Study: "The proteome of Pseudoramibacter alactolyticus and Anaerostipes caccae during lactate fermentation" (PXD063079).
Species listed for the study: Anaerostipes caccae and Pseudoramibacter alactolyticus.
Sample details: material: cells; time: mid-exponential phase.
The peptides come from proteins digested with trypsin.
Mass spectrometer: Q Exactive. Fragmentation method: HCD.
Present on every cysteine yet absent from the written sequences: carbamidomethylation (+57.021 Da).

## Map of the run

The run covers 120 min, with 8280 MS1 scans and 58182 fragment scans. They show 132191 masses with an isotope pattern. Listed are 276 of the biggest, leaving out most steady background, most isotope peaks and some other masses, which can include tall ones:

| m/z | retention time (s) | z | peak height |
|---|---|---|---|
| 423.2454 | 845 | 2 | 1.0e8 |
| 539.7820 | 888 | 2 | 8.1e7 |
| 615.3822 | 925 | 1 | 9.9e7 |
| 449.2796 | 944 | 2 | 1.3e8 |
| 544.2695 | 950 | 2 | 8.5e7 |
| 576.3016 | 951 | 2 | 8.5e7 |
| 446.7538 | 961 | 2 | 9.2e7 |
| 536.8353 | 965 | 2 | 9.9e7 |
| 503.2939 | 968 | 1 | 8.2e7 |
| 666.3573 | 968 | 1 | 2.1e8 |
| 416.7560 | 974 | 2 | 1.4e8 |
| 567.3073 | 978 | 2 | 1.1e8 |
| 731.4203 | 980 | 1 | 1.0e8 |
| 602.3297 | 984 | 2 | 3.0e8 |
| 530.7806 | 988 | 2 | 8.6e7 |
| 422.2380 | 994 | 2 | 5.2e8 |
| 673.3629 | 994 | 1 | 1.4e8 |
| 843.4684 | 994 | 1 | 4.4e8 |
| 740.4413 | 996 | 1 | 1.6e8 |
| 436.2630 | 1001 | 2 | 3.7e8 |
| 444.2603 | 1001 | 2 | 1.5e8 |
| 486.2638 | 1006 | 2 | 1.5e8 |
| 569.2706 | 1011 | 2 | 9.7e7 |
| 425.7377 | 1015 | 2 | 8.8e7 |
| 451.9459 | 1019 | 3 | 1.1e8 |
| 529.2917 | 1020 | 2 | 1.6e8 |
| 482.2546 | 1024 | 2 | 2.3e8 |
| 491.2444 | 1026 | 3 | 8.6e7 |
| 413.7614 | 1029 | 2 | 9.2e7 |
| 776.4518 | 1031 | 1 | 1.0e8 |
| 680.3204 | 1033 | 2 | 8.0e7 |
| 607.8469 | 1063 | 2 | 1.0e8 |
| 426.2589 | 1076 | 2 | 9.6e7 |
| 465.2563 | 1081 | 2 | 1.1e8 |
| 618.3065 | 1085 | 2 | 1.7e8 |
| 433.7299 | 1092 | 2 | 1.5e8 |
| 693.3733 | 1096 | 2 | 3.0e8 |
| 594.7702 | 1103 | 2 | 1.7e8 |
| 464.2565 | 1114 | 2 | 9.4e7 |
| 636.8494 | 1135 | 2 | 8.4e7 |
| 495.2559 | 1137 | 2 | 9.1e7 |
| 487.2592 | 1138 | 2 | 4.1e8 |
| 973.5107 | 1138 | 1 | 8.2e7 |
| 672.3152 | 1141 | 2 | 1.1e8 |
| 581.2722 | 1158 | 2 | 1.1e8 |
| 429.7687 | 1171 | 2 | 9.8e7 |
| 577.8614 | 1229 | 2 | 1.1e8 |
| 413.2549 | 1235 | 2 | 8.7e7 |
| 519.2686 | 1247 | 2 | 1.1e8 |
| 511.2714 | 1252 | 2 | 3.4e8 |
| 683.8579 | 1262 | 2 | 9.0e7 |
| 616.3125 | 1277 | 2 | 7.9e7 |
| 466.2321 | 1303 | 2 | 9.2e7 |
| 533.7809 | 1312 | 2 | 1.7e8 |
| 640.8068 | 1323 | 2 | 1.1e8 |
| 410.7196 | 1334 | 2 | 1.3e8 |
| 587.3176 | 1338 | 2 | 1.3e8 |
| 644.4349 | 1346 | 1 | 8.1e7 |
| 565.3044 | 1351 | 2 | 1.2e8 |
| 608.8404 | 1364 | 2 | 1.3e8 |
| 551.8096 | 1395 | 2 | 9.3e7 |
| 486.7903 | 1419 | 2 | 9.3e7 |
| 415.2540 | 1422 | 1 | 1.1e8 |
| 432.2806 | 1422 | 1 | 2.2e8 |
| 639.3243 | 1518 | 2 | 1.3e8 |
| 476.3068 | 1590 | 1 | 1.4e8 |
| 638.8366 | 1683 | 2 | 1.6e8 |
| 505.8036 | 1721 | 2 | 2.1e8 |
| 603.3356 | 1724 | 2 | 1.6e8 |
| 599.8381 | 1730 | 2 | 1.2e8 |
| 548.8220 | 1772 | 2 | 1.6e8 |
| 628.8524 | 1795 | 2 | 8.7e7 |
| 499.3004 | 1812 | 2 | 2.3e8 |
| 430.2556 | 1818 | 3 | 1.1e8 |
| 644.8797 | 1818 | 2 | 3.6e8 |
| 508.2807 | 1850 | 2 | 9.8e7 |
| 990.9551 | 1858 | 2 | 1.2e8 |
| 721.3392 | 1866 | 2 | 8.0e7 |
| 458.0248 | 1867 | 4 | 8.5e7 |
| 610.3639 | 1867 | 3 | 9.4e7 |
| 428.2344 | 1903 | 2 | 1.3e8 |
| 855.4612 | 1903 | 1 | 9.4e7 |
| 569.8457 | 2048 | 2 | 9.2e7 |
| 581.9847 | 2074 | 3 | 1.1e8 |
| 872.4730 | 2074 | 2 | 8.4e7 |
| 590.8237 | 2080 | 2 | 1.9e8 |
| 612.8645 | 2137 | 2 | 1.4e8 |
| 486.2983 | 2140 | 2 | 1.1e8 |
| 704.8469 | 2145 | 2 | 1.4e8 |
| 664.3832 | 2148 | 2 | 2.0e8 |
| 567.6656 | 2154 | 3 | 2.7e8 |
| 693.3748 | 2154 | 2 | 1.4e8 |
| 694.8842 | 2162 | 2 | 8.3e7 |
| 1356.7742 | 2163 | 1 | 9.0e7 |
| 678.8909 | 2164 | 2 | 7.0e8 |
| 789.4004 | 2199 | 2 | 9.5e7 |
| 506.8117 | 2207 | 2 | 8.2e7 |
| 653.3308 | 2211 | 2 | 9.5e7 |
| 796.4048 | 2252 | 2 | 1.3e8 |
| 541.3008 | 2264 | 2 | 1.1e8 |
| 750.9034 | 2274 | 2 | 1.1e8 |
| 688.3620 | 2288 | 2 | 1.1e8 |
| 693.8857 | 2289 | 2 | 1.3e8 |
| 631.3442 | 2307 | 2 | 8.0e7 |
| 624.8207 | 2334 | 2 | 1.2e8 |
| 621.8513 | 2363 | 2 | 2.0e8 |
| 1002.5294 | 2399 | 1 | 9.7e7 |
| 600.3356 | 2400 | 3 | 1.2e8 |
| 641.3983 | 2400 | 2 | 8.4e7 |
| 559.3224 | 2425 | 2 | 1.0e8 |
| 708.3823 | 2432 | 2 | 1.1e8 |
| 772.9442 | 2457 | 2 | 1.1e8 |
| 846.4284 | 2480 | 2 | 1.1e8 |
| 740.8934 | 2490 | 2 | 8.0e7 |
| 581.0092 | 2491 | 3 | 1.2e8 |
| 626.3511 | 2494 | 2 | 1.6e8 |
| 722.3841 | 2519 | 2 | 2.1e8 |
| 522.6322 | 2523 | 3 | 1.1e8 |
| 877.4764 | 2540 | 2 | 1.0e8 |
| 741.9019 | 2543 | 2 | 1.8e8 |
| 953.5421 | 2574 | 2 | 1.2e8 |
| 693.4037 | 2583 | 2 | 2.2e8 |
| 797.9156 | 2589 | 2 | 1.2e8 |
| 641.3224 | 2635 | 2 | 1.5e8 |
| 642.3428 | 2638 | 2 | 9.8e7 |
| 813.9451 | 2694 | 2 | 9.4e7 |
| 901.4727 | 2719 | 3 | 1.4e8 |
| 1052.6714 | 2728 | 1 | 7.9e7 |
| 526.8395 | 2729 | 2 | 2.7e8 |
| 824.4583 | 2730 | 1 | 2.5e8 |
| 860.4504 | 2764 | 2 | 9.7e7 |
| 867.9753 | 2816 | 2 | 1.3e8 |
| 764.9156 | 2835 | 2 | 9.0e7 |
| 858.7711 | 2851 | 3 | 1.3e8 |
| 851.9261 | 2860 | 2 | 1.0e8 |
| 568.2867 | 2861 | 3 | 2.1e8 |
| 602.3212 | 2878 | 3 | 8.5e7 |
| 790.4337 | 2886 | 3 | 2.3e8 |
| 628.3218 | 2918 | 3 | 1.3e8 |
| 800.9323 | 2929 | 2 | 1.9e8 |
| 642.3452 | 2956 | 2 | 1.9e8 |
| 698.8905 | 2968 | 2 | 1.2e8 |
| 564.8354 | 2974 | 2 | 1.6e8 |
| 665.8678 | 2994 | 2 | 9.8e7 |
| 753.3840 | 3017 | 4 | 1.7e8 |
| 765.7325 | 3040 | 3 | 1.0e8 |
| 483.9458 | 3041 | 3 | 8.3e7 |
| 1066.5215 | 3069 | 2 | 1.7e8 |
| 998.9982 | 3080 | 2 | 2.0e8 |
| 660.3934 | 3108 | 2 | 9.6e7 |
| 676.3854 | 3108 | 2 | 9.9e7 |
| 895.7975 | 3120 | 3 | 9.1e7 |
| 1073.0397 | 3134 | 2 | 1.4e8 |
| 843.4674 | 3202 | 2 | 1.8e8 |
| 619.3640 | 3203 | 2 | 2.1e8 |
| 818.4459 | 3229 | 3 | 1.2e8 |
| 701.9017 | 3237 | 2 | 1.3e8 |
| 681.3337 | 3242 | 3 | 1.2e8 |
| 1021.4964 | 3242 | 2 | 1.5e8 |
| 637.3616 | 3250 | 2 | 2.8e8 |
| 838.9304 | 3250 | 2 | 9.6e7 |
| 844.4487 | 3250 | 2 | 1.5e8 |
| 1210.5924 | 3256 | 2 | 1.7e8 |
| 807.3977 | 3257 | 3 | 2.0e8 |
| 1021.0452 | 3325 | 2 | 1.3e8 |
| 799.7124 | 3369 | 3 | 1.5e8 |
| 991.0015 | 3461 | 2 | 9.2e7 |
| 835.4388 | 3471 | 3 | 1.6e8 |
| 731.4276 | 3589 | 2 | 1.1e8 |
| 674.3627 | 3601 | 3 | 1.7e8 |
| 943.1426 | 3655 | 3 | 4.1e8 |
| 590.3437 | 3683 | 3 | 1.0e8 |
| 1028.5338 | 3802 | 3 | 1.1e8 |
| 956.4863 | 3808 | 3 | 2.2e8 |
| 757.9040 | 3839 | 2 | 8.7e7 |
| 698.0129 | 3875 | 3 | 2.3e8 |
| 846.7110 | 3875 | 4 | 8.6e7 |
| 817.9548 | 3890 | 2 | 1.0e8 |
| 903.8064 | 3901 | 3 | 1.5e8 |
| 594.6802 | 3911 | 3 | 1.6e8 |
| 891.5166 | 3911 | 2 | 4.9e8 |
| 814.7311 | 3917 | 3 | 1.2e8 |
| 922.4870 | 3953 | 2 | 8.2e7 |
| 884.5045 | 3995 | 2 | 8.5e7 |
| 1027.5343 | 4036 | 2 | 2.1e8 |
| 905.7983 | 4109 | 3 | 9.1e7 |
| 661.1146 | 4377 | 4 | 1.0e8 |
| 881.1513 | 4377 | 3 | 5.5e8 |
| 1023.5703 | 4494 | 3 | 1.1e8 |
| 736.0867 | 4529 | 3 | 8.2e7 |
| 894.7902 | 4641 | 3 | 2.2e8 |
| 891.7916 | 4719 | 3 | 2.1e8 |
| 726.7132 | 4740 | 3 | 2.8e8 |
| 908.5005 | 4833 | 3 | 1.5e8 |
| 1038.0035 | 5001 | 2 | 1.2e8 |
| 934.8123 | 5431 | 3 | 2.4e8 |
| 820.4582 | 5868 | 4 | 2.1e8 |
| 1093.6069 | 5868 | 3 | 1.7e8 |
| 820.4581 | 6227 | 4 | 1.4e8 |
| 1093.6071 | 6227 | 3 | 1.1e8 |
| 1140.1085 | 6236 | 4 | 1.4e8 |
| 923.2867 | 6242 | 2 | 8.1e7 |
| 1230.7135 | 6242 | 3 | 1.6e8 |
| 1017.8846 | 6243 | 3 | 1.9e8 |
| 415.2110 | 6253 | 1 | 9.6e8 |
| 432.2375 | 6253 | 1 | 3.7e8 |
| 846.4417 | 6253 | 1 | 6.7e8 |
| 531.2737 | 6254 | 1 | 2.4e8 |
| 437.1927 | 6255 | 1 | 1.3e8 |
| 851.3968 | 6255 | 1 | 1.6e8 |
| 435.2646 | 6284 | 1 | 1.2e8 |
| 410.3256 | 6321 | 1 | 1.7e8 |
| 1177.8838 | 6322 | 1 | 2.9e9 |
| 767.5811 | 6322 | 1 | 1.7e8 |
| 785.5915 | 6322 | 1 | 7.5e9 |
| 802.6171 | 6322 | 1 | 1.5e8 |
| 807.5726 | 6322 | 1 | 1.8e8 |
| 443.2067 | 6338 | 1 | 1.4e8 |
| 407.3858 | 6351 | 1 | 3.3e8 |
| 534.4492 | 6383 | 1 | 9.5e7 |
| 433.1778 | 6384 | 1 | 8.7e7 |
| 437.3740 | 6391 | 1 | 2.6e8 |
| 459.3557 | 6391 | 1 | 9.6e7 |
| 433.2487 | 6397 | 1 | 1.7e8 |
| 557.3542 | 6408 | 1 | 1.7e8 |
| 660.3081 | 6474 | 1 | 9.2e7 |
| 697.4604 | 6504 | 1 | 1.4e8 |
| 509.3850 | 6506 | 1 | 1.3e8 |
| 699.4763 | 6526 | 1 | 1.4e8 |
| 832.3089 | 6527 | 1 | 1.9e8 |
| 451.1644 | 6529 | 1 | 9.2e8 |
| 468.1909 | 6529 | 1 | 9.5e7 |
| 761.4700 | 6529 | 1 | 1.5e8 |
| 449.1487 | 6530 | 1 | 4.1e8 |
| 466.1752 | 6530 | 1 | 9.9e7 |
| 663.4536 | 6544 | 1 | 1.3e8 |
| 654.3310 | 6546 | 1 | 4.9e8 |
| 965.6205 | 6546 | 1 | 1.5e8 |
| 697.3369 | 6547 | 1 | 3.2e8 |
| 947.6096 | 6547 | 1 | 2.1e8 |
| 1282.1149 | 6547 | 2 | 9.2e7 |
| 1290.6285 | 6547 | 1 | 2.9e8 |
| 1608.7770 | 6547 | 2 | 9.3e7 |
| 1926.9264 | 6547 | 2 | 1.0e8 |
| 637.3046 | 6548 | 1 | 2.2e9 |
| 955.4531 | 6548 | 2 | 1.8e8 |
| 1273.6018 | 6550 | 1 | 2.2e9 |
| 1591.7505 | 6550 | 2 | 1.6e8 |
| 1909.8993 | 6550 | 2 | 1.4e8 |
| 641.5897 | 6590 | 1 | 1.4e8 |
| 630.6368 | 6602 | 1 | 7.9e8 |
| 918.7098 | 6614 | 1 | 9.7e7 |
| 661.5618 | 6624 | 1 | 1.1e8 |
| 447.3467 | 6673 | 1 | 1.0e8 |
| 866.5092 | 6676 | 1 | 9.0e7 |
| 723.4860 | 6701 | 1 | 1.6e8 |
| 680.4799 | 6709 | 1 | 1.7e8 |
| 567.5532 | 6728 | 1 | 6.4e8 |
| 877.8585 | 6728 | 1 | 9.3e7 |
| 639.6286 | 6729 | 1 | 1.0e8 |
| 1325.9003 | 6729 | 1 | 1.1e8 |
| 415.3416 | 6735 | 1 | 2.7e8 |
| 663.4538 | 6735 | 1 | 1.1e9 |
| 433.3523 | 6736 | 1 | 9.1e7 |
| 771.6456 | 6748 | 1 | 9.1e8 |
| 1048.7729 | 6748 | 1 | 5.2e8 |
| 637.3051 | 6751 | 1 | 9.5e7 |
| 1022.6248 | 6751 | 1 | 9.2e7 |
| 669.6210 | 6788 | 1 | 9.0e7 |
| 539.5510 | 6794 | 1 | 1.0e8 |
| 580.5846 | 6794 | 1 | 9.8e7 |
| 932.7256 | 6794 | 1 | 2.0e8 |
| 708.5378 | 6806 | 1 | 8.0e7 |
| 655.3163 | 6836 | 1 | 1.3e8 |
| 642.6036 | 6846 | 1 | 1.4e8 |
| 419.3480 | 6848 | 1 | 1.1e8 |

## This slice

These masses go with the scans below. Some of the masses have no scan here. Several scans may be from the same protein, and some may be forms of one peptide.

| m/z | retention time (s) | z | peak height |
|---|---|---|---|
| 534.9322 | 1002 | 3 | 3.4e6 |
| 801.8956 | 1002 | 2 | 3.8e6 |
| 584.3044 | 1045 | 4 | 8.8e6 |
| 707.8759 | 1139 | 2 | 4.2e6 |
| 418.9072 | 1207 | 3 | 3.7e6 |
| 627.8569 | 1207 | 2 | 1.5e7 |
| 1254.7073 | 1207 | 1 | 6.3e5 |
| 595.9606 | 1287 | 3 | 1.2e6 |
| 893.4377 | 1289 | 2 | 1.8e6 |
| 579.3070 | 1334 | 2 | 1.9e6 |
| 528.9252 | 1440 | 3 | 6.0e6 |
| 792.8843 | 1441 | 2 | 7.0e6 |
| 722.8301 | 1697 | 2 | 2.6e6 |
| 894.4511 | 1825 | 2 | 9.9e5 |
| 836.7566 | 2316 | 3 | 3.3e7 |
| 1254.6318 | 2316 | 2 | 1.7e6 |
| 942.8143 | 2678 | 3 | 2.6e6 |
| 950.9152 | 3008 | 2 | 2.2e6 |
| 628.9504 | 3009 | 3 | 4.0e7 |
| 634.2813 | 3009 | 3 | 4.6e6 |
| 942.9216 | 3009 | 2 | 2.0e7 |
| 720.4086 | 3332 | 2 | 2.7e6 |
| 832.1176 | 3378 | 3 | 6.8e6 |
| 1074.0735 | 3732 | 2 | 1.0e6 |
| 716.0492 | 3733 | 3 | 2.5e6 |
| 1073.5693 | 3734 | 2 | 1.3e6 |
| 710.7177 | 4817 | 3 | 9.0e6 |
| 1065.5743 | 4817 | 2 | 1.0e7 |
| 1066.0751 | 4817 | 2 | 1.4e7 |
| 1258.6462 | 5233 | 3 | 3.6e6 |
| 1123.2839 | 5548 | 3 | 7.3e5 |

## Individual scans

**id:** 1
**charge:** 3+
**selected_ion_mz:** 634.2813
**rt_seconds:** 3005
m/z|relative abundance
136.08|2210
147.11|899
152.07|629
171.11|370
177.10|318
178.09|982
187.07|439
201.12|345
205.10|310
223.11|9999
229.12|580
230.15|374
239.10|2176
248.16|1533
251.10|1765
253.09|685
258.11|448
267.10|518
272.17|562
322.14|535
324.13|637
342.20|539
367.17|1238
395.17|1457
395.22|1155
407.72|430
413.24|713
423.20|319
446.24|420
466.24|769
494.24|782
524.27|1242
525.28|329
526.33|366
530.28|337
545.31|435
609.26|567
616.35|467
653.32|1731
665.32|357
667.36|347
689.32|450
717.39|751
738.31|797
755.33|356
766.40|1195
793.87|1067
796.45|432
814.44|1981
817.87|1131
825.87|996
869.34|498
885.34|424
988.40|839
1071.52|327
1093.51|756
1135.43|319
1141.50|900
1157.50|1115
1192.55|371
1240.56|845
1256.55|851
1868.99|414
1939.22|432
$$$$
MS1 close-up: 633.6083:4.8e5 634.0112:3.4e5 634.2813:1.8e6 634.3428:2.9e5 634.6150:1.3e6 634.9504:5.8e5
Possible identities:
- SYAADHVDEM(+15.99)IEEFTK [confident]
Peak labels: 136.08 -> imm(Y) | 147.11 -> y1+ | 187.07 -> int. AD | 223.11 -> a2+ | 230.15 -> y2-H2O+ | 248.16 -> y2+ | 251.10 -> b2+ | 253.09 -> int. DH | 258.11 -> int. AAD | 322.14 -> b3+ | 324.13 -> int. ADH | 395.17 -> int. AADH | 395.22 -> y3+ | 423.20 -> int. ADHV | 524.27 -> y4+ | 653.32 -> y5+ | 766.40 -> y6+ | 793.87 -> y14-CH4SO++ | 825.87 -> y14++ | 988.40 -> b9+ | 1093.51 -> y9-CH4SO+ | 1135.43 -> b10+ | 1157.50 -> y9+ | 1256.55 -> y10+

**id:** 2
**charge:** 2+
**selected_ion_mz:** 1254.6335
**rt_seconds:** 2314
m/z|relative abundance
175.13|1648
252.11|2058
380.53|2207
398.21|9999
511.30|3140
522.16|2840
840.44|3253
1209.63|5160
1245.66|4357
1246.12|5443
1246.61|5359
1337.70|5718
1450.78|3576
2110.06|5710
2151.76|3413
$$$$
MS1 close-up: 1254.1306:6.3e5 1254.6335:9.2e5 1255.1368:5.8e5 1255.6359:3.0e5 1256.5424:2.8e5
Possible identities:
- ANEATQENQALKQEIQEALHNK isolated at M+1 [possible]
Peak labels: 252.11 -> int. HN | 398.21 -> y3+ | 511.30 -> y4+ | 1209.63 -> y10+ | 1337.70 -> y11+ | 1450.78 -> y12+ | 2110.06 -> b19+

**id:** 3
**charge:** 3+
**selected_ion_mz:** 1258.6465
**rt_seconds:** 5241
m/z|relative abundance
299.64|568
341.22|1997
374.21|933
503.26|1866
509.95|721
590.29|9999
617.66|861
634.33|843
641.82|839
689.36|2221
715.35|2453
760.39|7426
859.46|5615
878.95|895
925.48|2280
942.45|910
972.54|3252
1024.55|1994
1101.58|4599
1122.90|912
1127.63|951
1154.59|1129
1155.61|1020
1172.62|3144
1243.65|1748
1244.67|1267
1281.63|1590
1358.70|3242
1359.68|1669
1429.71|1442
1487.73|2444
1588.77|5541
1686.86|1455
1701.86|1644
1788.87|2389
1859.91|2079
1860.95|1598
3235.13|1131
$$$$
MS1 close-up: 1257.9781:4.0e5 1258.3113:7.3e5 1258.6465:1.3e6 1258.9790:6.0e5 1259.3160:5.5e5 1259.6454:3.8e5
Possible identities:
- VQIVDCPIVEGAFTGVVQASLTEDAAEIVAVSEQAR isolated at M+2 [confident]
Peak labels: 341.22 -> b3+ | 374.21 -> y3+ | 503.26 -> y4+ | 590.29 -> y5+ | 689.36 -> y6+ | 715.35 -> b6+ | 760.39 -> y7+ | 859.46 -> y8+ | 925.48 -> b8+ | 972.54 -> y9+ | 1024.55 -> b9+ | 1101.58 -> y10+ | 1155.61 -> y11-NH3+ | 1172.62 -> y11+ | 1243.65 -> y12+ | 1281.63 -> b12+ | 1358.70 -> y13+ | 1487.73 -> y14+ | 1588.77 -> y15+ | 1701.86 -> y16+ | 1788.87 -> y17+ | 1859.91 -> y18+

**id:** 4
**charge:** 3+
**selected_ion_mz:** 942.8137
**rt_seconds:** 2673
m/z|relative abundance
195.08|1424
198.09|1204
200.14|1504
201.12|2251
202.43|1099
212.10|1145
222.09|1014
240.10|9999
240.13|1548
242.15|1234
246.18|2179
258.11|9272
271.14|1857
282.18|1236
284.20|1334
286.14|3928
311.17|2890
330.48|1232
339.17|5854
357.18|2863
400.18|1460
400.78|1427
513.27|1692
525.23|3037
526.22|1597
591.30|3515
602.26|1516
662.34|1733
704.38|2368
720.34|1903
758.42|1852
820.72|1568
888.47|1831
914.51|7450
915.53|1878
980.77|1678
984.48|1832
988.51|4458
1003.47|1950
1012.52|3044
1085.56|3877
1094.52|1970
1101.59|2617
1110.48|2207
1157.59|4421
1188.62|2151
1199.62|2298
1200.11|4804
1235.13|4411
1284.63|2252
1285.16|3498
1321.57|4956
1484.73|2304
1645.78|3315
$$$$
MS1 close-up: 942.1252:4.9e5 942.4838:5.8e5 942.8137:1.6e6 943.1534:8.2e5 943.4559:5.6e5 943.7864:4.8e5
Possible identities:
- EQVADLFTDYTKEKNEPIISEEVK isolated at M+1 [probable]
Peak labels: 201.12 -> int. IS | 240.10 -> b2-H2O+ | 246.18 -> y2+ | 258.11 -> b2+ | 286.14 -> int. VAD | 339.17 -> b3-H2O+ | 357.18 -> b3+ | 525.23 -> b5-H2O+ | 526.22 -> b5-NH3+ | 591.30 -> y5+ | 704.38 -> y6+ | 914.51 -> y8+ | 1085.56 -> y18++ | 1157.59 -> y10+ | 1199.62 -> y20++ | 1200.11 -> y20++ M+1 | 1235.13 -> y21++ | 1284.63 -> y22++

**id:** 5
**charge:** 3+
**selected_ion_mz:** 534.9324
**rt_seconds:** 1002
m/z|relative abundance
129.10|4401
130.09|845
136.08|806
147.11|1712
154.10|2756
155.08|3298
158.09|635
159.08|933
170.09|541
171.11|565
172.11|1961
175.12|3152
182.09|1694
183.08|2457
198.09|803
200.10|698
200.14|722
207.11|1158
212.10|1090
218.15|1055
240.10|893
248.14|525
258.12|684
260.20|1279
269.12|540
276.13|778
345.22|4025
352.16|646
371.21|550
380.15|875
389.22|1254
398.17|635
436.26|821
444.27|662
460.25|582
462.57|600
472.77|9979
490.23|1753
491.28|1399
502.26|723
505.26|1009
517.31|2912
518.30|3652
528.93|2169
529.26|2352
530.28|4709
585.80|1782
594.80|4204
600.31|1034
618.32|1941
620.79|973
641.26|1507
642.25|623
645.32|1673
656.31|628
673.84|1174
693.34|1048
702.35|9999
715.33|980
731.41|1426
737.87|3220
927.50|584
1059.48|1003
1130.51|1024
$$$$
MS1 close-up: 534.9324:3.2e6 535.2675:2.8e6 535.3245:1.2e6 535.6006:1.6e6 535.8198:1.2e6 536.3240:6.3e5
Possible identities:
- QAGGTEDGRLGTDAVR [confident]
Peak labels: 158.09 -> y1-NH3+ | 159.08 -> int. GT | 171.11 -> int. LG | 172.11 -> a2+ | 175.12 -> y1+ | 182.09 -> b2-H2O+ | 183.08 -> b2-NH3+ | 200.10 -> b2+ | 240.10 -> b3-NH3+ | 345.22 -> y3+ | 398.17 -> b5-NH3+ | 460.25 -> y4+ | 472.77 -> y9++ | 528.93 -> p-H2O+++ | 529.26 -> p-NH3+++ | 530.28 -> y10++ | 585.80 -> y11-H2O++ | 594.80 -> y11++ | 600.31 -> y6-H2O+ | 618.32 -> y6+ | 620.79 -> b13-H2O++ | 645.32 -> y12++ | 673.84 -> y13++ | 693.34 -> y14-H2O++ | 702.35 -> y14++ | 731.41 -> y7+ | 737.87 -> y15++ | 927.50 -> y9-NH3+

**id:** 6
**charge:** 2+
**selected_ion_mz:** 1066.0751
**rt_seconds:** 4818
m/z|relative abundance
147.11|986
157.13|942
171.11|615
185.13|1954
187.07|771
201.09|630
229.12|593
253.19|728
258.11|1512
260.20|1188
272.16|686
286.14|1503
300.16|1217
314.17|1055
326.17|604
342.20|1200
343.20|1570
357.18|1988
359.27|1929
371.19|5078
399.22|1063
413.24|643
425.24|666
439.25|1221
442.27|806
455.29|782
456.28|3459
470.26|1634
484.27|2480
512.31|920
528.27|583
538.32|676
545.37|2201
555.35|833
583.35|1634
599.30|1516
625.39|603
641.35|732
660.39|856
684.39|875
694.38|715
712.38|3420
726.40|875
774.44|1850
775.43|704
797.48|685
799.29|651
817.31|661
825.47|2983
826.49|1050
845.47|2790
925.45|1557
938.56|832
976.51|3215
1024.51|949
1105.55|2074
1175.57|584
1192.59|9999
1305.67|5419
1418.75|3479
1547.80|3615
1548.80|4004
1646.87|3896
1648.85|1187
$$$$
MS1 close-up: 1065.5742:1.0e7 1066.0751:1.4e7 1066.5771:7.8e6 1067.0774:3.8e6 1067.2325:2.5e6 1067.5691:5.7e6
Possible identities:
- LAEGIVELISEMANDSVVIK isolated at M+1 [confident]
Peak labels: 147.11 -> y1+ | 157.13 -> a2+ | 171.11 -> int. GI | 185.13 -> b2+ | 187.07 -> int. EG | 201.09 -> int. AE | 229.12 -> int. VE | 258.11 -> int. AEG | 260.20 -> y2+ | 300.16 -> int. EGI | 314.17 -> b3+ | 342.20 -> int. IVE | 343.20 -> a4+ | 359.27 -> y3+ | 371.19 -> b4+ | 399.22 -> int. EGIV | 455.29 -> int. IVEL | 456.28 -> a5+ | 484.27 -> b5+ | 545.37 -> y5+ | 555.35 -> a6+ | 583.35 -> b6+ | 660.39 -> y6+ | 684.39 -> a7+ | 694.38 -> b7-H2O+ | 712.38 -> b7+ | 774.44 -> y7+ | 797.48 -> a8+ | 825.47 -> b8+ | 845.47 -> y8+ | 938.56 -> b9+ | 976.51 -> y9+ | 1105.55 -> y10+ | 1175.57 -> y11-NH3+ | 1192.59 -> y11+ | 1305.67 -> y12+ | 1418.75 -> y13+ | 1547.80 -> y14+ | 1548.80 -> y14+ M+1 | 1646.87 -> y15+

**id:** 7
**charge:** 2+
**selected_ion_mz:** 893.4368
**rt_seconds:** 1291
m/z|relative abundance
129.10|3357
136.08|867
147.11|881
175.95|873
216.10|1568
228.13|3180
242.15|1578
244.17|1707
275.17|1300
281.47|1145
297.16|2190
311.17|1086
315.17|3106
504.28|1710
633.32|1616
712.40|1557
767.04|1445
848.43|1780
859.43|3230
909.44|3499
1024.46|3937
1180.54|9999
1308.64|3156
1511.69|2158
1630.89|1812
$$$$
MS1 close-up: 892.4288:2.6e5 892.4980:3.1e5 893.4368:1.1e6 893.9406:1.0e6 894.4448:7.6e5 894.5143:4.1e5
Possible identities:
- LNSYKGVDFEETQQK [confident]
Peak labels: 129.10 -> y1-H2O+ | 136.08 -> imm(Y) | 147.11 -> y1+ | 228.13 -> b2+ | 275.17 -> y2+ | 297.16 -> b3-H2O+ | 315.17 -> b3+ | 504.28 -> y4+ | 633.32 -> y5+ | 859.43 -> b8-H2O+ | 909.44 -> y7+ | 1024.46 -> y8+ | 1180.54 -> y10+ | 1308.64 -> y11+ | 1511.69 -> b13+

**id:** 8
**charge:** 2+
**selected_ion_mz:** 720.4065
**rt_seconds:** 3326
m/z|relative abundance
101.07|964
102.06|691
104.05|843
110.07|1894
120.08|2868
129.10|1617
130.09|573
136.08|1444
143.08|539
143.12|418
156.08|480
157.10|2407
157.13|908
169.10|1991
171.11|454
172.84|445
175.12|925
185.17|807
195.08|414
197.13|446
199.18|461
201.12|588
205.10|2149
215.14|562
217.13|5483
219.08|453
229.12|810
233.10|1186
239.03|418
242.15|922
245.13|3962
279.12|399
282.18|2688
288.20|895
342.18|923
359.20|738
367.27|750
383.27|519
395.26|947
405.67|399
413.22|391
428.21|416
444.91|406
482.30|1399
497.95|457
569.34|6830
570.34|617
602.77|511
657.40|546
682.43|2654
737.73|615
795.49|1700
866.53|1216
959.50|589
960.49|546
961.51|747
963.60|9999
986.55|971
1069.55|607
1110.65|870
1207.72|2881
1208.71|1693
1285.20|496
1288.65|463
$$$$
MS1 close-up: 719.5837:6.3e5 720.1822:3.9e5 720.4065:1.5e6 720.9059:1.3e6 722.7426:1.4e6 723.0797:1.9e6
Possible identities:
- TMPFPAIIPIPSR [confident]
Peak labels: 104.05 -> imm(M) | 120.08 -> imm(F) | 169.10 -> int. PA | 175.12 -> y1+ | 205.10 -> a2+ | 233.10 -> b2+ | 245.13 -> y2-NH3+ | 282.18 -> int. PAI | 342.18 -> y3-NH3+ | 359.20 -> y3+ | 395.26 -> int. PAII | 413.22 -> int. PFPA | 482.30 -> y9++ | 569.34 -> y5+ | 682.43 -> y6+ | 866.53 -> y8+ | 963.60 -> y9+ | 1110.65 -> y10+ | 1207.72 -> y11+

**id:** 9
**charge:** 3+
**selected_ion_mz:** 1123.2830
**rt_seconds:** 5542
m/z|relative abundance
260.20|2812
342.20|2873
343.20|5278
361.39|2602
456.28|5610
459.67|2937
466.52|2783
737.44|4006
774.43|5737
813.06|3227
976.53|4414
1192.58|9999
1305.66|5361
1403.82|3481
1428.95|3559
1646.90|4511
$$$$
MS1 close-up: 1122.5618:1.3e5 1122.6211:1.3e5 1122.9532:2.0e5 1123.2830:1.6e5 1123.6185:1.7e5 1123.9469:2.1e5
Possible identities:
- ATGILIVSHSEKLAEGIVELISEMANDSVVIK isolated at M+2 [possible]
Peak labels: 260.20 -> y2+ | 342.20 -> int. IVE | 343.20 -> b4+ | 456.28 -> b5+ | 774.43 -> y7+ | 1192.58 -> y11+ | 1305.66 -> y12+

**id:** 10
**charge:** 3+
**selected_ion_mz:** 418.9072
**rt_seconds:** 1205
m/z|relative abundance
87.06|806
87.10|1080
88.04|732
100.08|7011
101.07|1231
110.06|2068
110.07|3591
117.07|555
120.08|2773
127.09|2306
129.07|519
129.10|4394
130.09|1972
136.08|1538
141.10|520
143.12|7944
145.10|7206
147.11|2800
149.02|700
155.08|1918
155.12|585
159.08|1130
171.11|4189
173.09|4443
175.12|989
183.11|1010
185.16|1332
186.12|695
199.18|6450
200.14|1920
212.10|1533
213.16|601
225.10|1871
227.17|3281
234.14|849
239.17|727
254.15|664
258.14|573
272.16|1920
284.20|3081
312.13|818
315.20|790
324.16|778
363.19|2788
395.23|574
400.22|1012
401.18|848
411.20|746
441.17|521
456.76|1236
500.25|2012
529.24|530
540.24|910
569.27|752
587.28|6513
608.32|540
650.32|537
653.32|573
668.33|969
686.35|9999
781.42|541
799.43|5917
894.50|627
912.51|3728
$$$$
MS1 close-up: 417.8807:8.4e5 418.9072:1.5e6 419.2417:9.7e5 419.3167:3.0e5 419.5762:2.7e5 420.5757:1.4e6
Possible identities:
- ATGILIVSHSEK [confident]
Peak labels: 110.07 -> imm(H) | 129.10 -> y1-H2O+ | 130.09 -> y1-NH3+ | 143.12 -> int. GI-CO | 145.10 -> a2+ | 147.11 -> y1+ | 155.08 -> b2-H2O+ | 159.08 -> int. TG | 171.11 -> int. GI | 173.09 -> b2+ | 185.16 -> int. IV-CO | 199.18 -> int. IL-CO | 212.10 -> b3-H2O+ | 213.16 -> int. IV | 225.10 -> int. SH | 227.17 -> int. IL | 254.15 -> int. TGI-H2O | 258.14 -> y2-H2O+ | 272.16 -> int. TGI | 284.20 -> int. GIL | 312.13 -> int. SHS | 324.16 -> int. VSH | 363.19 -> y3+ | 395.23 -> y11+++ | 400.22 -> y7++ | 411.20 -> int. VSHS | 441.17 -> int. SHSE | 456.76 -> y8++ | 500.25 -> y4+ | 569.27 -> y5-H2O+ | 587.28 -> y5+ | 668.33 -> y6-H2O+ | 686.35 -> y6+ | 781.42 -> y7-H2O+ | 799.43 -> y7+ | 894.50 -> y8-H2O+ | 912.51 -> y8+

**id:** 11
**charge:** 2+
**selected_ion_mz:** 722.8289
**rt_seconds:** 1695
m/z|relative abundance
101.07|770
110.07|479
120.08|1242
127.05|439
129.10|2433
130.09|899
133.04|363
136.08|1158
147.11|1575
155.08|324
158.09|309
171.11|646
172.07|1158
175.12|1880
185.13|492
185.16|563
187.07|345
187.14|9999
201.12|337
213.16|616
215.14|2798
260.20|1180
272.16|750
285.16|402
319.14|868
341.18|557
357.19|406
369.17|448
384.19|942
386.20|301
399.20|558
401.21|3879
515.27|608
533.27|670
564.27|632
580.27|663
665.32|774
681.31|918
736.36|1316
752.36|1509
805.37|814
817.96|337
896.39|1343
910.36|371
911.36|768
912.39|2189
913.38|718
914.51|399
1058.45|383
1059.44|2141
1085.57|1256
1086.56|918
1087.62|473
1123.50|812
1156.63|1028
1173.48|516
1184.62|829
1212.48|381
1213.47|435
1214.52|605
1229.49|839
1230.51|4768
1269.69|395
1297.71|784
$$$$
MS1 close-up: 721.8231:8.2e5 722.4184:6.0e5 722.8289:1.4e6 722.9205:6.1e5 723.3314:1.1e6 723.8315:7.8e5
Possible identities: no confident match

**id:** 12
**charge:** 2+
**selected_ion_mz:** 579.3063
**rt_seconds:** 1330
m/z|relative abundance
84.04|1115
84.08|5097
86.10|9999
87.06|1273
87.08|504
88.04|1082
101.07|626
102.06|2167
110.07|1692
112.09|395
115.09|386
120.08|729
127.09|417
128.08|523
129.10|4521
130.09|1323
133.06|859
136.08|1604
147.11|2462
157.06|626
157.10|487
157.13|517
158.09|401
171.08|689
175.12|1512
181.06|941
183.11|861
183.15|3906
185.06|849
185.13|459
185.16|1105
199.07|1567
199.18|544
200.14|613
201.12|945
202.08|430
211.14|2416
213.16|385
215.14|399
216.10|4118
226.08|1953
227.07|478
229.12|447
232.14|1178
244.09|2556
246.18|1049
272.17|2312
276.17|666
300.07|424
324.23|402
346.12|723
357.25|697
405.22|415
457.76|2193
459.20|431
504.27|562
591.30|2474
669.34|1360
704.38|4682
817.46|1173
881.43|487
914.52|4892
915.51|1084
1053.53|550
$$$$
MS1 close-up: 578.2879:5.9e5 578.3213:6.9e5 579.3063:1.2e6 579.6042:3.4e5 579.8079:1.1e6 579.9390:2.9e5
Possible identities:
- NEPIISEEVK [confident]
Peak labels: 84.04 -> imm(E-H2O) | 84.08 -> imm(K-NH3) | 86.10 -> imm(L/I) | 87.06 -> a1+ | 102.06 -> imm(E) | 129.10 -> y1-H2O+ | 130.09 -> y1-NH3+ | 147.11 -> y1+ | 183.11 -> int. IS-H2O | 183.15 -> int. PI-CO | 201.12 -> int. IS | 211.14 -> int. PI | 216.10 -> a2+ | 226.08 -> b2-H2O+ | 227.07 -> b2-NH3+ | 229.12 -> int. EV | 244.09 -> b2+ | 246.18 -> y2+ | 324.23 -> int. PII | 346.12 -> int. SEE | 457.76 -> y8++ | 504.27 -> y4+ | 591.30 -> y5+ | 704.38 -> y6+ | 817.46 -> y7+ | 914.52 -> y8+

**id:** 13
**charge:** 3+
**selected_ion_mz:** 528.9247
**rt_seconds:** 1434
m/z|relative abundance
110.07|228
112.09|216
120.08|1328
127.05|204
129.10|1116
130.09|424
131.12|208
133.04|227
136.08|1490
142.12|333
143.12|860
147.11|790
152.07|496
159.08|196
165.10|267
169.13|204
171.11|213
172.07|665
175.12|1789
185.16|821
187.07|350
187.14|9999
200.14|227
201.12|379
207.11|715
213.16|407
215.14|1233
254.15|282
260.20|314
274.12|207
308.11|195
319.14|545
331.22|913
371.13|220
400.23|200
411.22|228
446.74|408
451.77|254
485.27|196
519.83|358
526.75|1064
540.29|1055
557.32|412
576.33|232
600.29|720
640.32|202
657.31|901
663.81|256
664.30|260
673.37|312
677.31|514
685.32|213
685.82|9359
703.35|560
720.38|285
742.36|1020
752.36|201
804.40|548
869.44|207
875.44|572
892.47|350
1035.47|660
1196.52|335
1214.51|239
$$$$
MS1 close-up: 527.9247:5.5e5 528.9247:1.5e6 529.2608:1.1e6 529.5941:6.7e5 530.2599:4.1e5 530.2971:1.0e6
Possible identities:
- TLGNFCATYPERR [confident]
Peak labels: 112.09 -> imm(R-NH3) | 120.08 -> imm(F) | 133.04 -> imm(C(cam)) | 136.08 -> imm(Y) | 143.12 -> int. LG-CO | 171.11 -> int. LG | 172.07 -> int. GN | 175.12 -> y1+ | 187.14 -> a2+ | 215.14 -> b2+ | 254.15 -> b3-H2O+ | 308.11 -> int. FC | 319.14 -> int. GNF | 331.22 -> y2+ | 411.22 -> y6++ | 446.74 -> y7++ | 526.75 -> y8++ | 540.29 -> y4-NH3+ | 557.32 -> y4+ | 600.29 -> y9++ | 657.31 -> y10++ | 677.31 -> y11-NH3++ | 685.82 -> y11++ | 703.35 -> y5-NH3+ | 720.38 -> y5+ | 742.36 -> y12++ | 804.40 -> y6-NH3+ | 875.44 -> y7-NH3+ | 892.47 -> y7+ | 1035.47 -> y8-NH3+

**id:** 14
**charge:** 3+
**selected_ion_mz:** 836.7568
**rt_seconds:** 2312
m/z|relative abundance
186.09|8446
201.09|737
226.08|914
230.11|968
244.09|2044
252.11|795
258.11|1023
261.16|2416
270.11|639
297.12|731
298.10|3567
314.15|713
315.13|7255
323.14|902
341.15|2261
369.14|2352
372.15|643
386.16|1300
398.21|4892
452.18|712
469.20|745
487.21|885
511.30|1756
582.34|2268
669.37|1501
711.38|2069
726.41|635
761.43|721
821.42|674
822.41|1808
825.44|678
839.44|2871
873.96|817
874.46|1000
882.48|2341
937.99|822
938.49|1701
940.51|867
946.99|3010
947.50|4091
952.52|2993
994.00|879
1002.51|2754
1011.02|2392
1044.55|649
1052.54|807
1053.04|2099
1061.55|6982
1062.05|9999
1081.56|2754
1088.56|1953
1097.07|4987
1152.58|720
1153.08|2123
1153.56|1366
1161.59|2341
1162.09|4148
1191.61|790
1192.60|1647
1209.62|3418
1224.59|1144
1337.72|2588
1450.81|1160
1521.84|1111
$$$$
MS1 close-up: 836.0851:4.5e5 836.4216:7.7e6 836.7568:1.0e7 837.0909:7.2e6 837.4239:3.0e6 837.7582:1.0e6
Possible identities:
- ANEATQENQALKQEIQEALHNK isolated at M+1 [confident]
Peak labels: 186.09 -> b2+ | 201.09 -> int. EA | 226.08 -> int. NE-H2O | 230.11 -> int. TQ | 244.09 -> int. NE | 252.11 -> int. HN | 258.11 -> int. QE | 261.16 -> y2+ | 297.12 -> b3-H2O+ | 298.10 -> b3-NH3+ | 314.15 -> int. NQA | 315.13 -> b3+ | 369.14 -> b4-NH3+ | 372.15 -> int. QEN | 386.16 -> b4+ | 398.21 -> y3+ | 469.20 -> b5-H2O+ | 487.21 -> b5+ | 511.30 -> y4+ | 582.34 -> y5+ | 669.37 -> y11++ | 711.38 -> y6+ | 761.43 -> y13++ | 821.42 -> y7-H2O+ | 822.41 -> y7-NH3+ | 839.44 -> y7+ | 873.96 -> y15-NH3++ | 874.46 -> y15-NH3++ M+1 | 882.48 -> y15++ | 937.99 -> y16-H2O++ | 938.49 -> y16-NH3++ | 946.99 -> y16++ | 947.50 -> y16++ M+1 | 952.52 -> y8+ | 1002.51 -> y17-NH3++ | 1011.02 -> y17++ | 1052.54 -> y18-H2O++ | 1053.04 -> y18-NH3++ | 1061.55 -> y18++ | 1062.05 -> y18++ M+1 | 1081.56 -> y9+ | 1088.56 -> y19-NH3++ | 1097.07 -> y19++ | 1152.58 -> y20-H2O++ | 1153.08 -> y20-NH3++ | 1161.59 -> y20++ | 1162.09 -> y20++ M+1 | 1191.61 -> y10-H2O+ | 1192.60 -> y10-NH3+ | 1209.62 -> y10+ | 1337.72 -> y11+ | 1450.81 -> y12+ | 1521.84 -> y13+

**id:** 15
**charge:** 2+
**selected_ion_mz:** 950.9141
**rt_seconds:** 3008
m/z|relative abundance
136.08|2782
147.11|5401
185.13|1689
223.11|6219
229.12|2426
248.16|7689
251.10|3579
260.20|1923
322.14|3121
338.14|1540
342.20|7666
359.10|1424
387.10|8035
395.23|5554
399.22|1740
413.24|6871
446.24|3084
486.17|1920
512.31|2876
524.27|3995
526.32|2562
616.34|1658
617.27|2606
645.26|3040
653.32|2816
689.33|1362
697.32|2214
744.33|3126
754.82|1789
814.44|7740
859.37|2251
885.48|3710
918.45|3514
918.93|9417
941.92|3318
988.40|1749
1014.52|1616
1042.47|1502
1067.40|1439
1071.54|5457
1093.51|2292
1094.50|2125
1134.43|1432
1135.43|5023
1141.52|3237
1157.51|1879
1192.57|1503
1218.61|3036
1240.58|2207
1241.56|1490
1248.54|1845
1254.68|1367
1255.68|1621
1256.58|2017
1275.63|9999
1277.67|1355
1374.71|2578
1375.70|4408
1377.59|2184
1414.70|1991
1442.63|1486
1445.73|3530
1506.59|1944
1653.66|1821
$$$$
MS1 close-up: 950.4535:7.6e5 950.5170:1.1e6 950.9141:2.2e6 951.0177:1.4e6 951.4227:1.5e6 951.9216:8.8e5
The same neutral mass as scan 1, at another charge and at about the same time. Recurring here: scan 1's b9+, b10+, y1+, y2+, y3+, y4+, y5+ and y9+.
Possible identities:
- SYAADHVDEM(+15.99)IEEFTK [confident]
Peak labels: 136.08 -> imm(Y) | 147.11 -> y1+ | 223.11 -> a2+ | 248.16 -> y2+ | 251.10 -> b2+ | 322.14 -> b3+ | 395.23 -> y3+ | 524.27 -> y4+ | 617.27 -> a6+ | 645.26 -> b6+ | 653.32 -> y5+ | 697.32 -> y11++ | 744.33 -> b7+ | 754.82 -> y12++ | 859.37 -> b8+ | 941.92 -> p-H2O++ | 988.40 -> b9+ | 1042.47 -> y8+ | 1093.51 -> y9-CH4SO+ | 1135.43 -> b10+ | 1157.51 -> y9+ | 1192.57 -> y10-CH4SO+ | 1248.54 -> b11+ | 1256.58 -> y10+ | 1506.59 -> b13+ | 1653.66 -> b14+

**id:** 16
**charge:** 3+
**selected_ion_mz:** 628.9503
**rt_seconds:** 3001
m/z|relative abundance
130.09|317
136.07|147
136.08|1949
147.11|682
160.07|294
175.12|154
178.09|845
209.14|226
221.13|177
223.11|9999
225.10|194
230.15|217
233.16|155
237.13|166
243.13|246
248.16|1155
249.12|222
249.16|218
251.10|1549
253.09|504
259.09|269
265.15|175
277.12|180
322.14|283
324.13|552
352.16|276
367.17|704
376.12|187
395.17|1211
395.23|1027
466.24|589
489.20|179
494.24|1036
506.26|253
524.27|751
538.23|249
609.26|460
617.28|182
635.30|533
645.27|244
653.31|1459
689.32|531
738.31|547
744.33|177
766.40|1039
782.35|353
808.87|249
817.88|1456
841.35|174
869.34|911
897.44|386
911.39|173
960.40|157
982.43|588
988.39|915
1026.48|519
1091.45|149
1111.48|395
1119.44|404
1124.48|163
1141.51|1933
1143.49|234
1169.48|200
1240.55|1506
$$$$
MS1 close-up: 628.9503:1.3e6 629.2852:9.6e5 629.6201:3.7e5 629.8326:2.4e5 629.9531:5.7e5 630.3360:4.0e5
Against scan 15, the neutral mass is about 15.98 Da lighter. Shared peaks include scan 15's b6+, b7+, b9+, y1+, y2+, y3+, y4+ and y5+. Moved by the same mass, divided by the ion's charge: that scan's b10+ to 1119.44, y8+ to 1026.48, y9+ to 1141.51, y11++ to 689.32.
Possible identities:
- SYAADHVDEMIEEFTK [confident]
Peak labels: 130.09 -> y1-NH3+ | 136.08 -> imm(Y) | 147.11 -> y1+ | 209.14 -> int. HV-CO | 221.13 -> int. FT-CO | 223.11 -> a2+ | 225.10 -> int. DH-CO | 230.15 -> y2-H2O+ | 237.13 -> int. HV | 243.13 -> int. IE | 248.16 -> y2+ | 249.12 -> int. FT | 251.10 -> b2+ | 253.09 -> int. DH | 259.09 -> int. EE | 277.12 -> int. EF | 322.14 -> b3+ | 324.13 -> int. ADH | 352.16 -> int. DHV | 376.12 -> int. DEM | 395.17 -> int. AADH | 395.23 -> y3+ | 489.20 -> int. DEMI | 506.26 -> y4-H2O+ | 524.27 -> y4+ | 635.30 -> y5-H2O+ | 645.27 -> b6+ | 653.31 -> y5+ | 689.32 -> y11++ | 738.31 -> y12-NH3++ | 744.33 -> b7+ | 766.40 -> y6+ | 782.35 -> y13++ | 808.87 -> y14-H2O++ | 817.88 -> y14++ | 841.35 -> b8-H2O+ | 897.44 -> y7+ | 960.40 -> a9+ | 988.39 -> b9+ | 1026.48 -> y8+ | 1091.45 -> a10+ | 1119.44 -> b10+ | 1124.48 -> y9-NH3+ | 1141.51 -> y9+

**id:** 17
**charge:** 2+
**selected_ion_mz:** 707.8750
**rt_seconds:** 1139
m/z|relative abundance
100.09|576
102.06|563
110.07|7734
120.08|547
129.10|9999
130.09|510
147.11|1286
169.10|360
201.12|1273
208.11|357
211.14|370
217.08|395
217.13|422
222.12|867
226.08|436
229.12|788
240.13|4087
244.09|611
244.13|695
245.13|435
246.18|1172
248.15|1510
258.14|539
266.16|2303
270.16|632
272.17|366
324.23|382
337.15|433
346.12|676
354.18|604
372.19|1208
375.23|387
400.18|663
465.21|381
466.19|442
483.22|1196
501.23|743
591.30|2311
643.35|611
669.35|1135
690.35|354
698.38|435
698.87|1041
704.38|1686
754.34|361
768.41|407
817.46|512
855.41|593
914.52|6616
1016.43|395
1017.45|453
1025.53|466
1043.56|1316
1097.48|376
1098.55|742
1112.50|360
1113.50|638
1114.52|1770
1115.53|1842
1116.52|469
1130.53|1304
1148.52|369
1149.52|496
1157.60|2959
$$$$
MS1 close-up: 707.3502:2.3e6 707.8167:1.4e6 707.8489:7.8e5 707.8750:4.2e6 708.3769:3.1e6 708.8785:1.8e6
Against scan 12, the neutral mass is about 257.14 Da heavier. Recurring here: that scan's y1+, y2+, y5+, y6+ and y8+. Moved by the same mass: scan 12's b2+ to 501.23 (b4+ here).
Possible identities:
- EKNEPIISEEVK [confident]
Peak labels: 102.06 -> a1+ | 129.10 -> y1-H2O+ | 130.09 -> y1-NH3+ | 147.11 -> y1+ | 240.13 -> b2-H2O+ | 246.18 -> y2+ | 258.14 -> b2+ | 324.23 -> int. PII | 346.12 -> int. SEE | 354.18 -> b3-H2O+ | 372.19 -> b3+ | 375.23 -> y3+ | 483.22 -> b4-H2O+ | 501.23 -> b4+ | 591.30 -> y5+ | 643.35 -> y11++ | 669.35 -> int. PIISEE | 698.87 -> p-H2O++ | 704.38 -> y6+ | 914.52 -> y8+ | 1043.56 -> y9+ | 1157.60 -> y10+

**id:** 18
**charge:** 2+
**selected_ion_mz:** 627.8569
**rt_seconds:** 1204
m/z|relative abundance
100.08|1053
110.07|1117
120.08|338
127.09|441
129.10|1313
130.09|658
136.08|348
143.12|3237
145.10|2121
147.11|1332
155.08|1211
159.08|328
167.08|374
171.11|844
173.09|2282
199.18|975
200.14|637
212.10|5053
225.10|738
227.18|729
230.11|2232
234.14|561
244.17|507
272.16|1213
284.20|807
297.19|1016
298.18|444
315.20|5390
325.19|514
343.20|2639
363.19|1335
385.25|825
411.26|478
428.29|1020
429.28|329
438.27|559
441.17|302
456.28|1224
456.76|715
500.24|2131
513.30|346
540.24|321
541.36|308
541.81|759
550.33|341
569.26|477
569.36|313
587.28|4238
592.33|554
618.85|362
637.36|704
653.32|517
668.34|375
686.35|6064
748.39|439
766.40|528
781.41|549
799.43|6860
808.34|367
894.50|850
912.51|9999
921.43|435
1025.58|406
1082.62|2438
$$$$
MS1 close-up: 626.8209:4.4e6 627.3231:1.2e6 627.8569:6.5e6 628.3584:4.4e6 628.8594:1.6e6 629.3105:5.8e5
The same neutral mass as scan 10, at another charge and at about the same time. Shared peaks include scan 10's y1+, y3+, y4+, y5+, y6+, y7+, y8+ and y8++.
Possible identities:
- ATGILIVSHSEK [confident]
Peak labels: 110.07 -> imm(H) | 129.10 -> y1-H2O+ | 130.09 -> y1-NH3+ | 143.12 -> int. GI-CO | 145.10 -> a2+ | 147.11 -> y1+ | 155.08 -> b2-H2O+ | 159.08 -> int. TG | 171.11 -> int. GI | 173.09 -> b2+ | 199.18 -> int. IL-CO | 212.10 -> b3-H2O+ | 225.10 -> int. SH | 227.18 -> int. IL | 230.11 -> b3+ | 272.16 -> int. TGI | 284.20 -> int. GIL | 315.20 -> a4+ | 325.19 -> b4-H2O+ | 343.20 -> b4+ | 363.19 -> y3+ | 385.25 -> int. TGIL | 428.29 -> a5+ | 438.27 -> b5-H2O+ | 441.17 -> int. SHSE | 456.28 -> b5+ | 456.76 -> y8++ | 500.24 -> y4+ | 513.30 -> y9++ | 541.81 -> y10++ | 569.26 -> y5-H2O+ | 569.36 -> b6+ | 587.28 -> y5+ | 592.33 -> y11++ | 618.85 -> p-H2O++ | 668.34 -> y6-H2O+ | 686.35 -> y6+ | 781.41 -> y7-H2O+ | 799.43 -> y7+ | 894.50 -> y8-H2O+ | 912.51 -> y8+ | 1082.62 -> y10+

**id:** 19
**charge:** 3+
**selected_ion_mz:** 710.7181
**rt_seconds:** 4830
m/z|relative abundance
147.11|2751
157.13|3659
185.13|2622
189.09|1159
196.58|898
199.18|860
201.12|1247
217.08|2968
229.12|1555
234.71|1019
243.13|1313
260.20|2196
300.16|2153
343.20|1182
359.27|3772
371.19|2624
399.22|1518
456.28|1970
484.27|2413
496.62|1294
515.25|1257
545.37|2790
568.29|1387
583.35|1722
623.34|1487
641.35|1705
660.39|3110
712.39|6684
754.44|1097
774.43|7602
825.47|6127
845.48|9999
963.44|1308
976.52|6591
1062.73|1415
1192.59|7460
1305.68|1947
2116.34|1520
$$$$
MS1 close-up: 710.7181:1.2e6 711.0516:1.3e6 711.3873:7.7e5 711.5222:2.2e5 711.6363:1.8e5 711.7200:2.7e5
Possible identities:
- LAEGIVELISEMANDSVVIK [confident]
Peak labels: 147.11 -> y1+ | 157.13 -> a2+ | 185.13 -> b2+ | 189.09 -> int. SE-CO | 201.12 -> int. IS | 217.08 -> int. SE | 229.12 -> int. VE | 243.13 -> int. EL | 260.20 -> y2+ | 300.16 -> int. EGI | 343.20 -> a4+ | 359.27 -> y3+ | 371.19 -> b4+ | 399.22 -> int. EGIV | 456.28 -> a5+ | 484.27 -> b5+ | 545.37 -> y5+ | 583.35 -> b6+ | 660.39 -> y6+ | 712.39 -> b7+ | 774.43 -> y7+ | 825.47 -> b8+ | 845.48 -> y8+ | 976.52 -> y9+ | 1192.59 -> y11+ | 1305.68 -> y12+

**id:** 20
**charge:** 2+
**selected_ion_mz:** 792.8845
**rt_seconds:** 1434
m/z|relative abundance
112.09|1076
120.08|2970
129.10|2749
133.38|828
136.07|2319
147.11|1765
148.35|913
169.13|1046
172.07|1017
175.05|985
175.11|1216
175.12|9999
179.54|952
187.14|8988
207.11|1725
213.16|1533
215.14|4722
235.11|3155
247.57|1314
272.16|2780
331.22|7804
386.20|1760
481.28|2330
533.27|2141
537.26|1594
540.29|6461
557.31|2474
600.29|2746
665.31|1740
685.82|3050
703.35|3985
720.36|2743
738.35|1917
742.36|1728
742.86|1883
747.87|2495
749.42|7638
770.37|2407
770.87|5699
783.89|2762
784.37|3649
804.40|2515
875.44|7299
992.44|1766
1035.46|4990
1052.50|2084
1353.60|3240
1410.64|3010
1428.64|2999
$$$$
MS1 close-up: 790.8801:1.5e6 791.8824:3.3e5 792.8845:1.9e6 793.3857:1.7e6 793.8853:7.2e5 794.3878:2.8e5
Same neutral mass as scan 13, at another charge and at about the same time. The peaks in common include that scan's b2+, y1+, y2+, y4+, y9++, y11++ and y12++.
Possible identities:
- TLGNFCATYPERR [confident]
Peak labels: 112.09 -> imm(R-NH3) | 120.08 -> imm(F) | 136.07 -> imm(Y) | 172.07 -> int. GN | 175.12 -> y1+ | 187.14 -> a2+ | 215.14 -> b2+ | 272.16 -> b3+ | 331.22 -> y2+ | 386.20 -> b4+ | 533.27 -> b5+ | 540.29 -> y4-NH3+ | 557.31 -> y4+ | 600.29 -> y9++ | 685.82 -> y11++ | 703.35 -> y5-NH3+ | 742.36 -> y12++ | 783.89 -> p-H2O++ | 784.37 -> p-NH3++ | 804.40 -> y6-NH3+ | 875.44 -> y7-NH3+ | 1035.46 -> y8-NH3+ | 1052.50 -> y8+ | 1353.60 -> y11-NH3+ | 1410.64 -> b12+

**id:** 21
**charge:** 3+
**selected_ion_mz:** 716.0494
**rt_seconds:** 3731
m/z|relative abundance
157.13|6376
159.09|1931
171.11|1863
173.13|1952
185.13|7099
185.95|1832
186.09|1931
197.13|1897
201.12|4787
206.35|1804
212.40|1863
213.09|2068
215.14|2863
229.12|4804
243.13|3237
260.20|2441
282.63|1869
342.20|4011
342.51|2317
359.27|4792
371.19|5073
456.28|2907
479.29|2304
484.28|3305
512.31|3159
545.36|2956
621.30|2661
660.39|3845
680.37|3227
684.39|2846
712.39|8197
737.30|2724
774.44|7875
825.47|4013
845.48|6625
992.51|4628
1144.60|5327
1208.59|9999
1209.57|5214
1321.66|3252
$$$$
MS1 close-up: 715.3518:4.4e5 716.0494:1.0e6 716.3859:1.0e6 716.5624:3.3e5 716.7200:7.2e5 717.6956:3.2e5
Relative to scan 19, the neutral mass is about 15.99 Da heavier. Recurring here: that scan's b7+, b8+, y2+, y3+, y5+, y6+, y7+ and y8+. Moved by the same mass: scan 19's y9+ to 992.51, y11+ to 1208.59, y12+ to 1321.66.
Possible identities:
- LAEGIVELISEM(+15.99)ANDSVVIK [confident]
Peak labels: 157.13 -> a2+ | 171.11 -> int. GI | 173.13 -> int. IS-CO | 185.13 -> b2+ | 186.09 -> int. AN | 201.12 -> int. IS | 215.14 -> int. EL-CO | 229.12 -> int. VE | 243.13 -> int. EL | 260.20 -> y2+ | 342.20 -> int. IVE | 359.27 -> y3+ | 371.19 -> b4+ | 456.28 -> a5+ | 484.28 -> b5+ | 545.36 -> y5+ | 660.39 -> y6+ | 684.39 -> a7+ | 712.39 -> b7+ | 774.44 -> y7+ | 825.47 -> b8+ | 845.48 -> y8+ | 992.51 -> y9+ | 1208.59 -> y11+ | 1321.66 -> y12+

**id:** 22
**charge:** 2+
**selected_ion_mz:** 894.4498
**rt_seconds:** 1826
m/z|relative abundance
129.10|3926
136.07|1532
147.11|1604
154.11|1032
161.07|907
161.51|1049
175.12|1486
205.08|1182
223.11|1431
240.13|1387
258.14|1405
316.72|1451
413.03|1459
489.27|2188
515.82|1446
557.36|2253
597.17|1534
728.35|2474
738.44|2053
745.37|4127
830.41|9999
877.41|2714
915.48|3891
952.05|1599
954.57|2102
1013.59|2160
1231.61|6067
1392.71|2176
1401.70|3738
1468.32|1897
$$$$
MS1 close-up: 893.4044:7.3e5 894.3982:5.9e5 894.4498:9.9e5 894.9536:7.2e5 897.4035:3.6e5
Possible identities:
- LGSEGLGMQGIQQNVEK [probable]
Peak labels: 129.10 -> y1-H2O+ | 147.11 -> y1+ | 240.13 -> b3-H2O+ | 258.14 -> b3+ | 489.27 -> y4+ | 728.35 -> y6-NH3+ | 745.37 -> y6+ | 915.48 -> y8+ | 1231.61 -> y11+ | 1401.70 -> y13+

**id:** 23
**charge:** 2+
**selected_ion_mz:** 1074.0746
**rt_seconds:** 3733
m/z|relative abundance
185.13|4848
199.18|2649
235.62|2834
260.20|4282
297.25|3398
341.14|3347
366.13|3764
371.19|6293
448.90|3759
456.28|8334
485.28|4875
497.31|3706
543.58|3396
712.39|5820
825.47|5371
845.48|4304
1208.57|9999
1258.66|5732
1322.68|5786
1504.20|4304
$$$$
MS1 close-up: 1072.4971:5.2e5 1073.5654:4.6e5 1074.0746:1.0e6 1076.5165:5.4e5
Possible identities:
- LAEGIVELISEM(+15.99)ANDSVVIK isolated at M+1 [probable]
Peak labels: 185.13 -> b2+ | 260.20 -> y2+ | 371.19 -> b4+ | 712.39 -> b7+ | 825.47 -> b8+ | 845.48 -> y8+ | 1208.57 -> y11+

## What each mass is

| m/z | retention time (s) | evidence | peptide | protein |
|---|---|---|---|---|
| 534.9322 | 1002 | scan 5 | QAGGTEDGRLGTDAVR | phosphoenolpyruvate--glycerone phosphotransferase (E6MH53) |
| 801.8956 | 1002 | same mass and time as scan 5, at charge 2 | QAGGTEDGRLGTDAVR | phosphoenolpyruvate--glycerone phosphotransferase (E6MH53) |
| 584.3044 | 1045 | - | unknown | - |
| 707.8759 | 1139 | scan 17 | EKNEPIISEEVK | Putative iron-sulfur cluster-binding protein (E6MKD7) |
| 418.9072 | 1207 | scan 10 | ATGILIVSHSEK | phosphoenolpyruvate--glycerone phosphotransferase (E6MH53) |
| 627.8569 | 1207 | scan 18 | ATGILIVSHSEK | phosphoenolpyruvate--glycerone phosphotransferase (E6MH53) |
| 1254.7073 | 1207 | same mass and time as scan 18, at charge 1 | ATGILIVSHSEK | phosphoenolpyruvate--glycerone phosphotransferase (E6MH53) |
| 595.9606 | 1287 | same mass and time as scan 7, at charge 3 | LNSYKGVDFEETQQK | Putative iron-sulfur cluster-binding protein (E6MKD7) |
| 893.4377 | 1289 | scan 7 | LNSYKGVDFEETQQK | Putative iron-sulfur cluster-binding protein (E6MKD7) |
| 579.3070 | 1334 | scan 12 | NEPIISEEVK | Putative iron-sulfur cluster-binding protein (E6MKD7) |
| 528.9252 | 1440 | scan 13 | TLGNFCATYPERR | Putative iron-sulfur cluster-binding protein (E6MKD7) |
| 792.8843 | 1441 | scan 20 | TLGNFCATYPERR | Putative iron-sulfur cluster-binding protein (E6MKD7) |
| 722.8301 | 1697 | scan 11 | unknown | - |
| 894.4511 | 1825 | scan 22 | LGSEGLGMQGIQQNVEK | ATP synthase, subunit F (E6MFQ3) |
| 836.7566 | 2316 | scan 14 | ANEATQENQALKQEIQEALHNK isolated at M+1 | Putative iron-sulfur cluster-binding protein (E6MKD7) |
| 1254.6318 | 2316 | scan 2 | ANEATQENQALKQEIQEALHNK isolated at M+1 (uncertain) | Putative iron-sulfur cluster-binding protein (E6MKD7), if the peptide is right |
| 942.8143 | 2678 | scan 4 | EQVADLFTDYTKEKNEPIISEEVK isolated at M+1 | Putative iron-sulfur cluster-binding protein (E6MKD7) |
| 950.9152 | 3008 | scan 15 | SYAADHVDEM(+15.99)IEEFTK | Putative iron-sulfur cluster-binding protein (E6MKD7) |
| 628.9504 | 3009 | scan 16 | SYAADHVDEMIEEFTK | Putative iron-sulfur cluster-binding protein (E6MKD7) |
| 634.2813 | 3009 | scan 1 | SYAADHVDEM(+15.99)IEEFTK | Putative iron-sulfur cluster-binding protein (E6MKD7) |
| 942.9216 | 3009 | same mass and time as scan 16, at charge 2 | SYAADHVDEMIEEFTK | Putative iron-sulfur cluster-binding protein (E6MKD7) |
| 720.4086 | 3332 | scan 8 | TMPFPAIIPIPSR | ATP synthase, subunit F (E6MFQ3) |
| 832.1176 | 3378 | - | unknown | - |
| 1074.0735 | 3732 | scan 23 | LAEGIVELISEM(+15.99)ANDSVVIK isolated at M+1 | phosphoenolpyruvate--glycerone phosphotransferase (E6MH53) |
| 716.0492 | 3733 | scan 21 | LAEGIVELISEM(+15.99)ANDSVVIK | phosphoenolpyruvate--glycerone phosphotransferase (E6MH53) |
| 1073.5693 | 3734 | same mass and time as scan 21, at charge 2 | LAEGIVELISEM(+15.99)ANDSVVIK | phosphoenolpyruvate--glycerone phosphotransferase (E6MH53) |
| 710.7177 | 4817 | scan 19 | LAEGIVELISEMANDSVVIK | phosphoenolpyruvate--glycerone phosphotransferase (E6MH53) |
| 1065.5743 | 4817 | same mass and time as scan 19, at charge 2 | LAEGIVELISEMANDSVVIK | phosphoenolpyruvate--glycerone phosphotransferase (E6MH53) |
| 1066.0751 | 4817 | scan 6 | LAEGIVELISEMANDSVVIK isolated at M+1 | phosphoenolpyruvate--glycerone phosphotransferase (E6MH53) |
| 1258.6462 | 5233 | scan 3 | VQIVDCPIVEGAFTGVVQASLTEDAAEIVAVSEQAR isolated at M+2 | phosphoenolpyruvate--glycerone phosphotransferase (E6MH53) |
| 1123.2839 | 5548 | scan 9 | ATGILIVSHSEKLAEGIVELISEMANDSVVIK isolated at M+2 (uncertain) | phosphoenolpyruvate--glycerone phosphotransferase (E6MH53), if the peptide is right |

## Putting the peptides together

- Scans 1, 4, 7, 12, 13, 14, 15, 16, 17 and 20: 7 peptides of Putative iron-sulfur cluster-binding protein (HMP0721_2473, E6MKD7). These scans cover residues 2-23, 28-55, 61-76 and 164-187 of its 724 residues. Scan 2 may belong here too.
- Scans 3, 5, 6, 10, 18, 19, 21 and 23: 4 peptides of phosphoenolpyruvate--glycerone phosphotransferase (HMP0721_1338, E6MH53). These scans cover residues 2-49 and 92-127 of its 133 residues. Scan 9 may belong here too.
- Scans 8 and 22: 2 peptides of ATP synthase, subunit F (HMP0721_0814, E6MFQ3). These scans cover residues 75-104 of its 111 residues.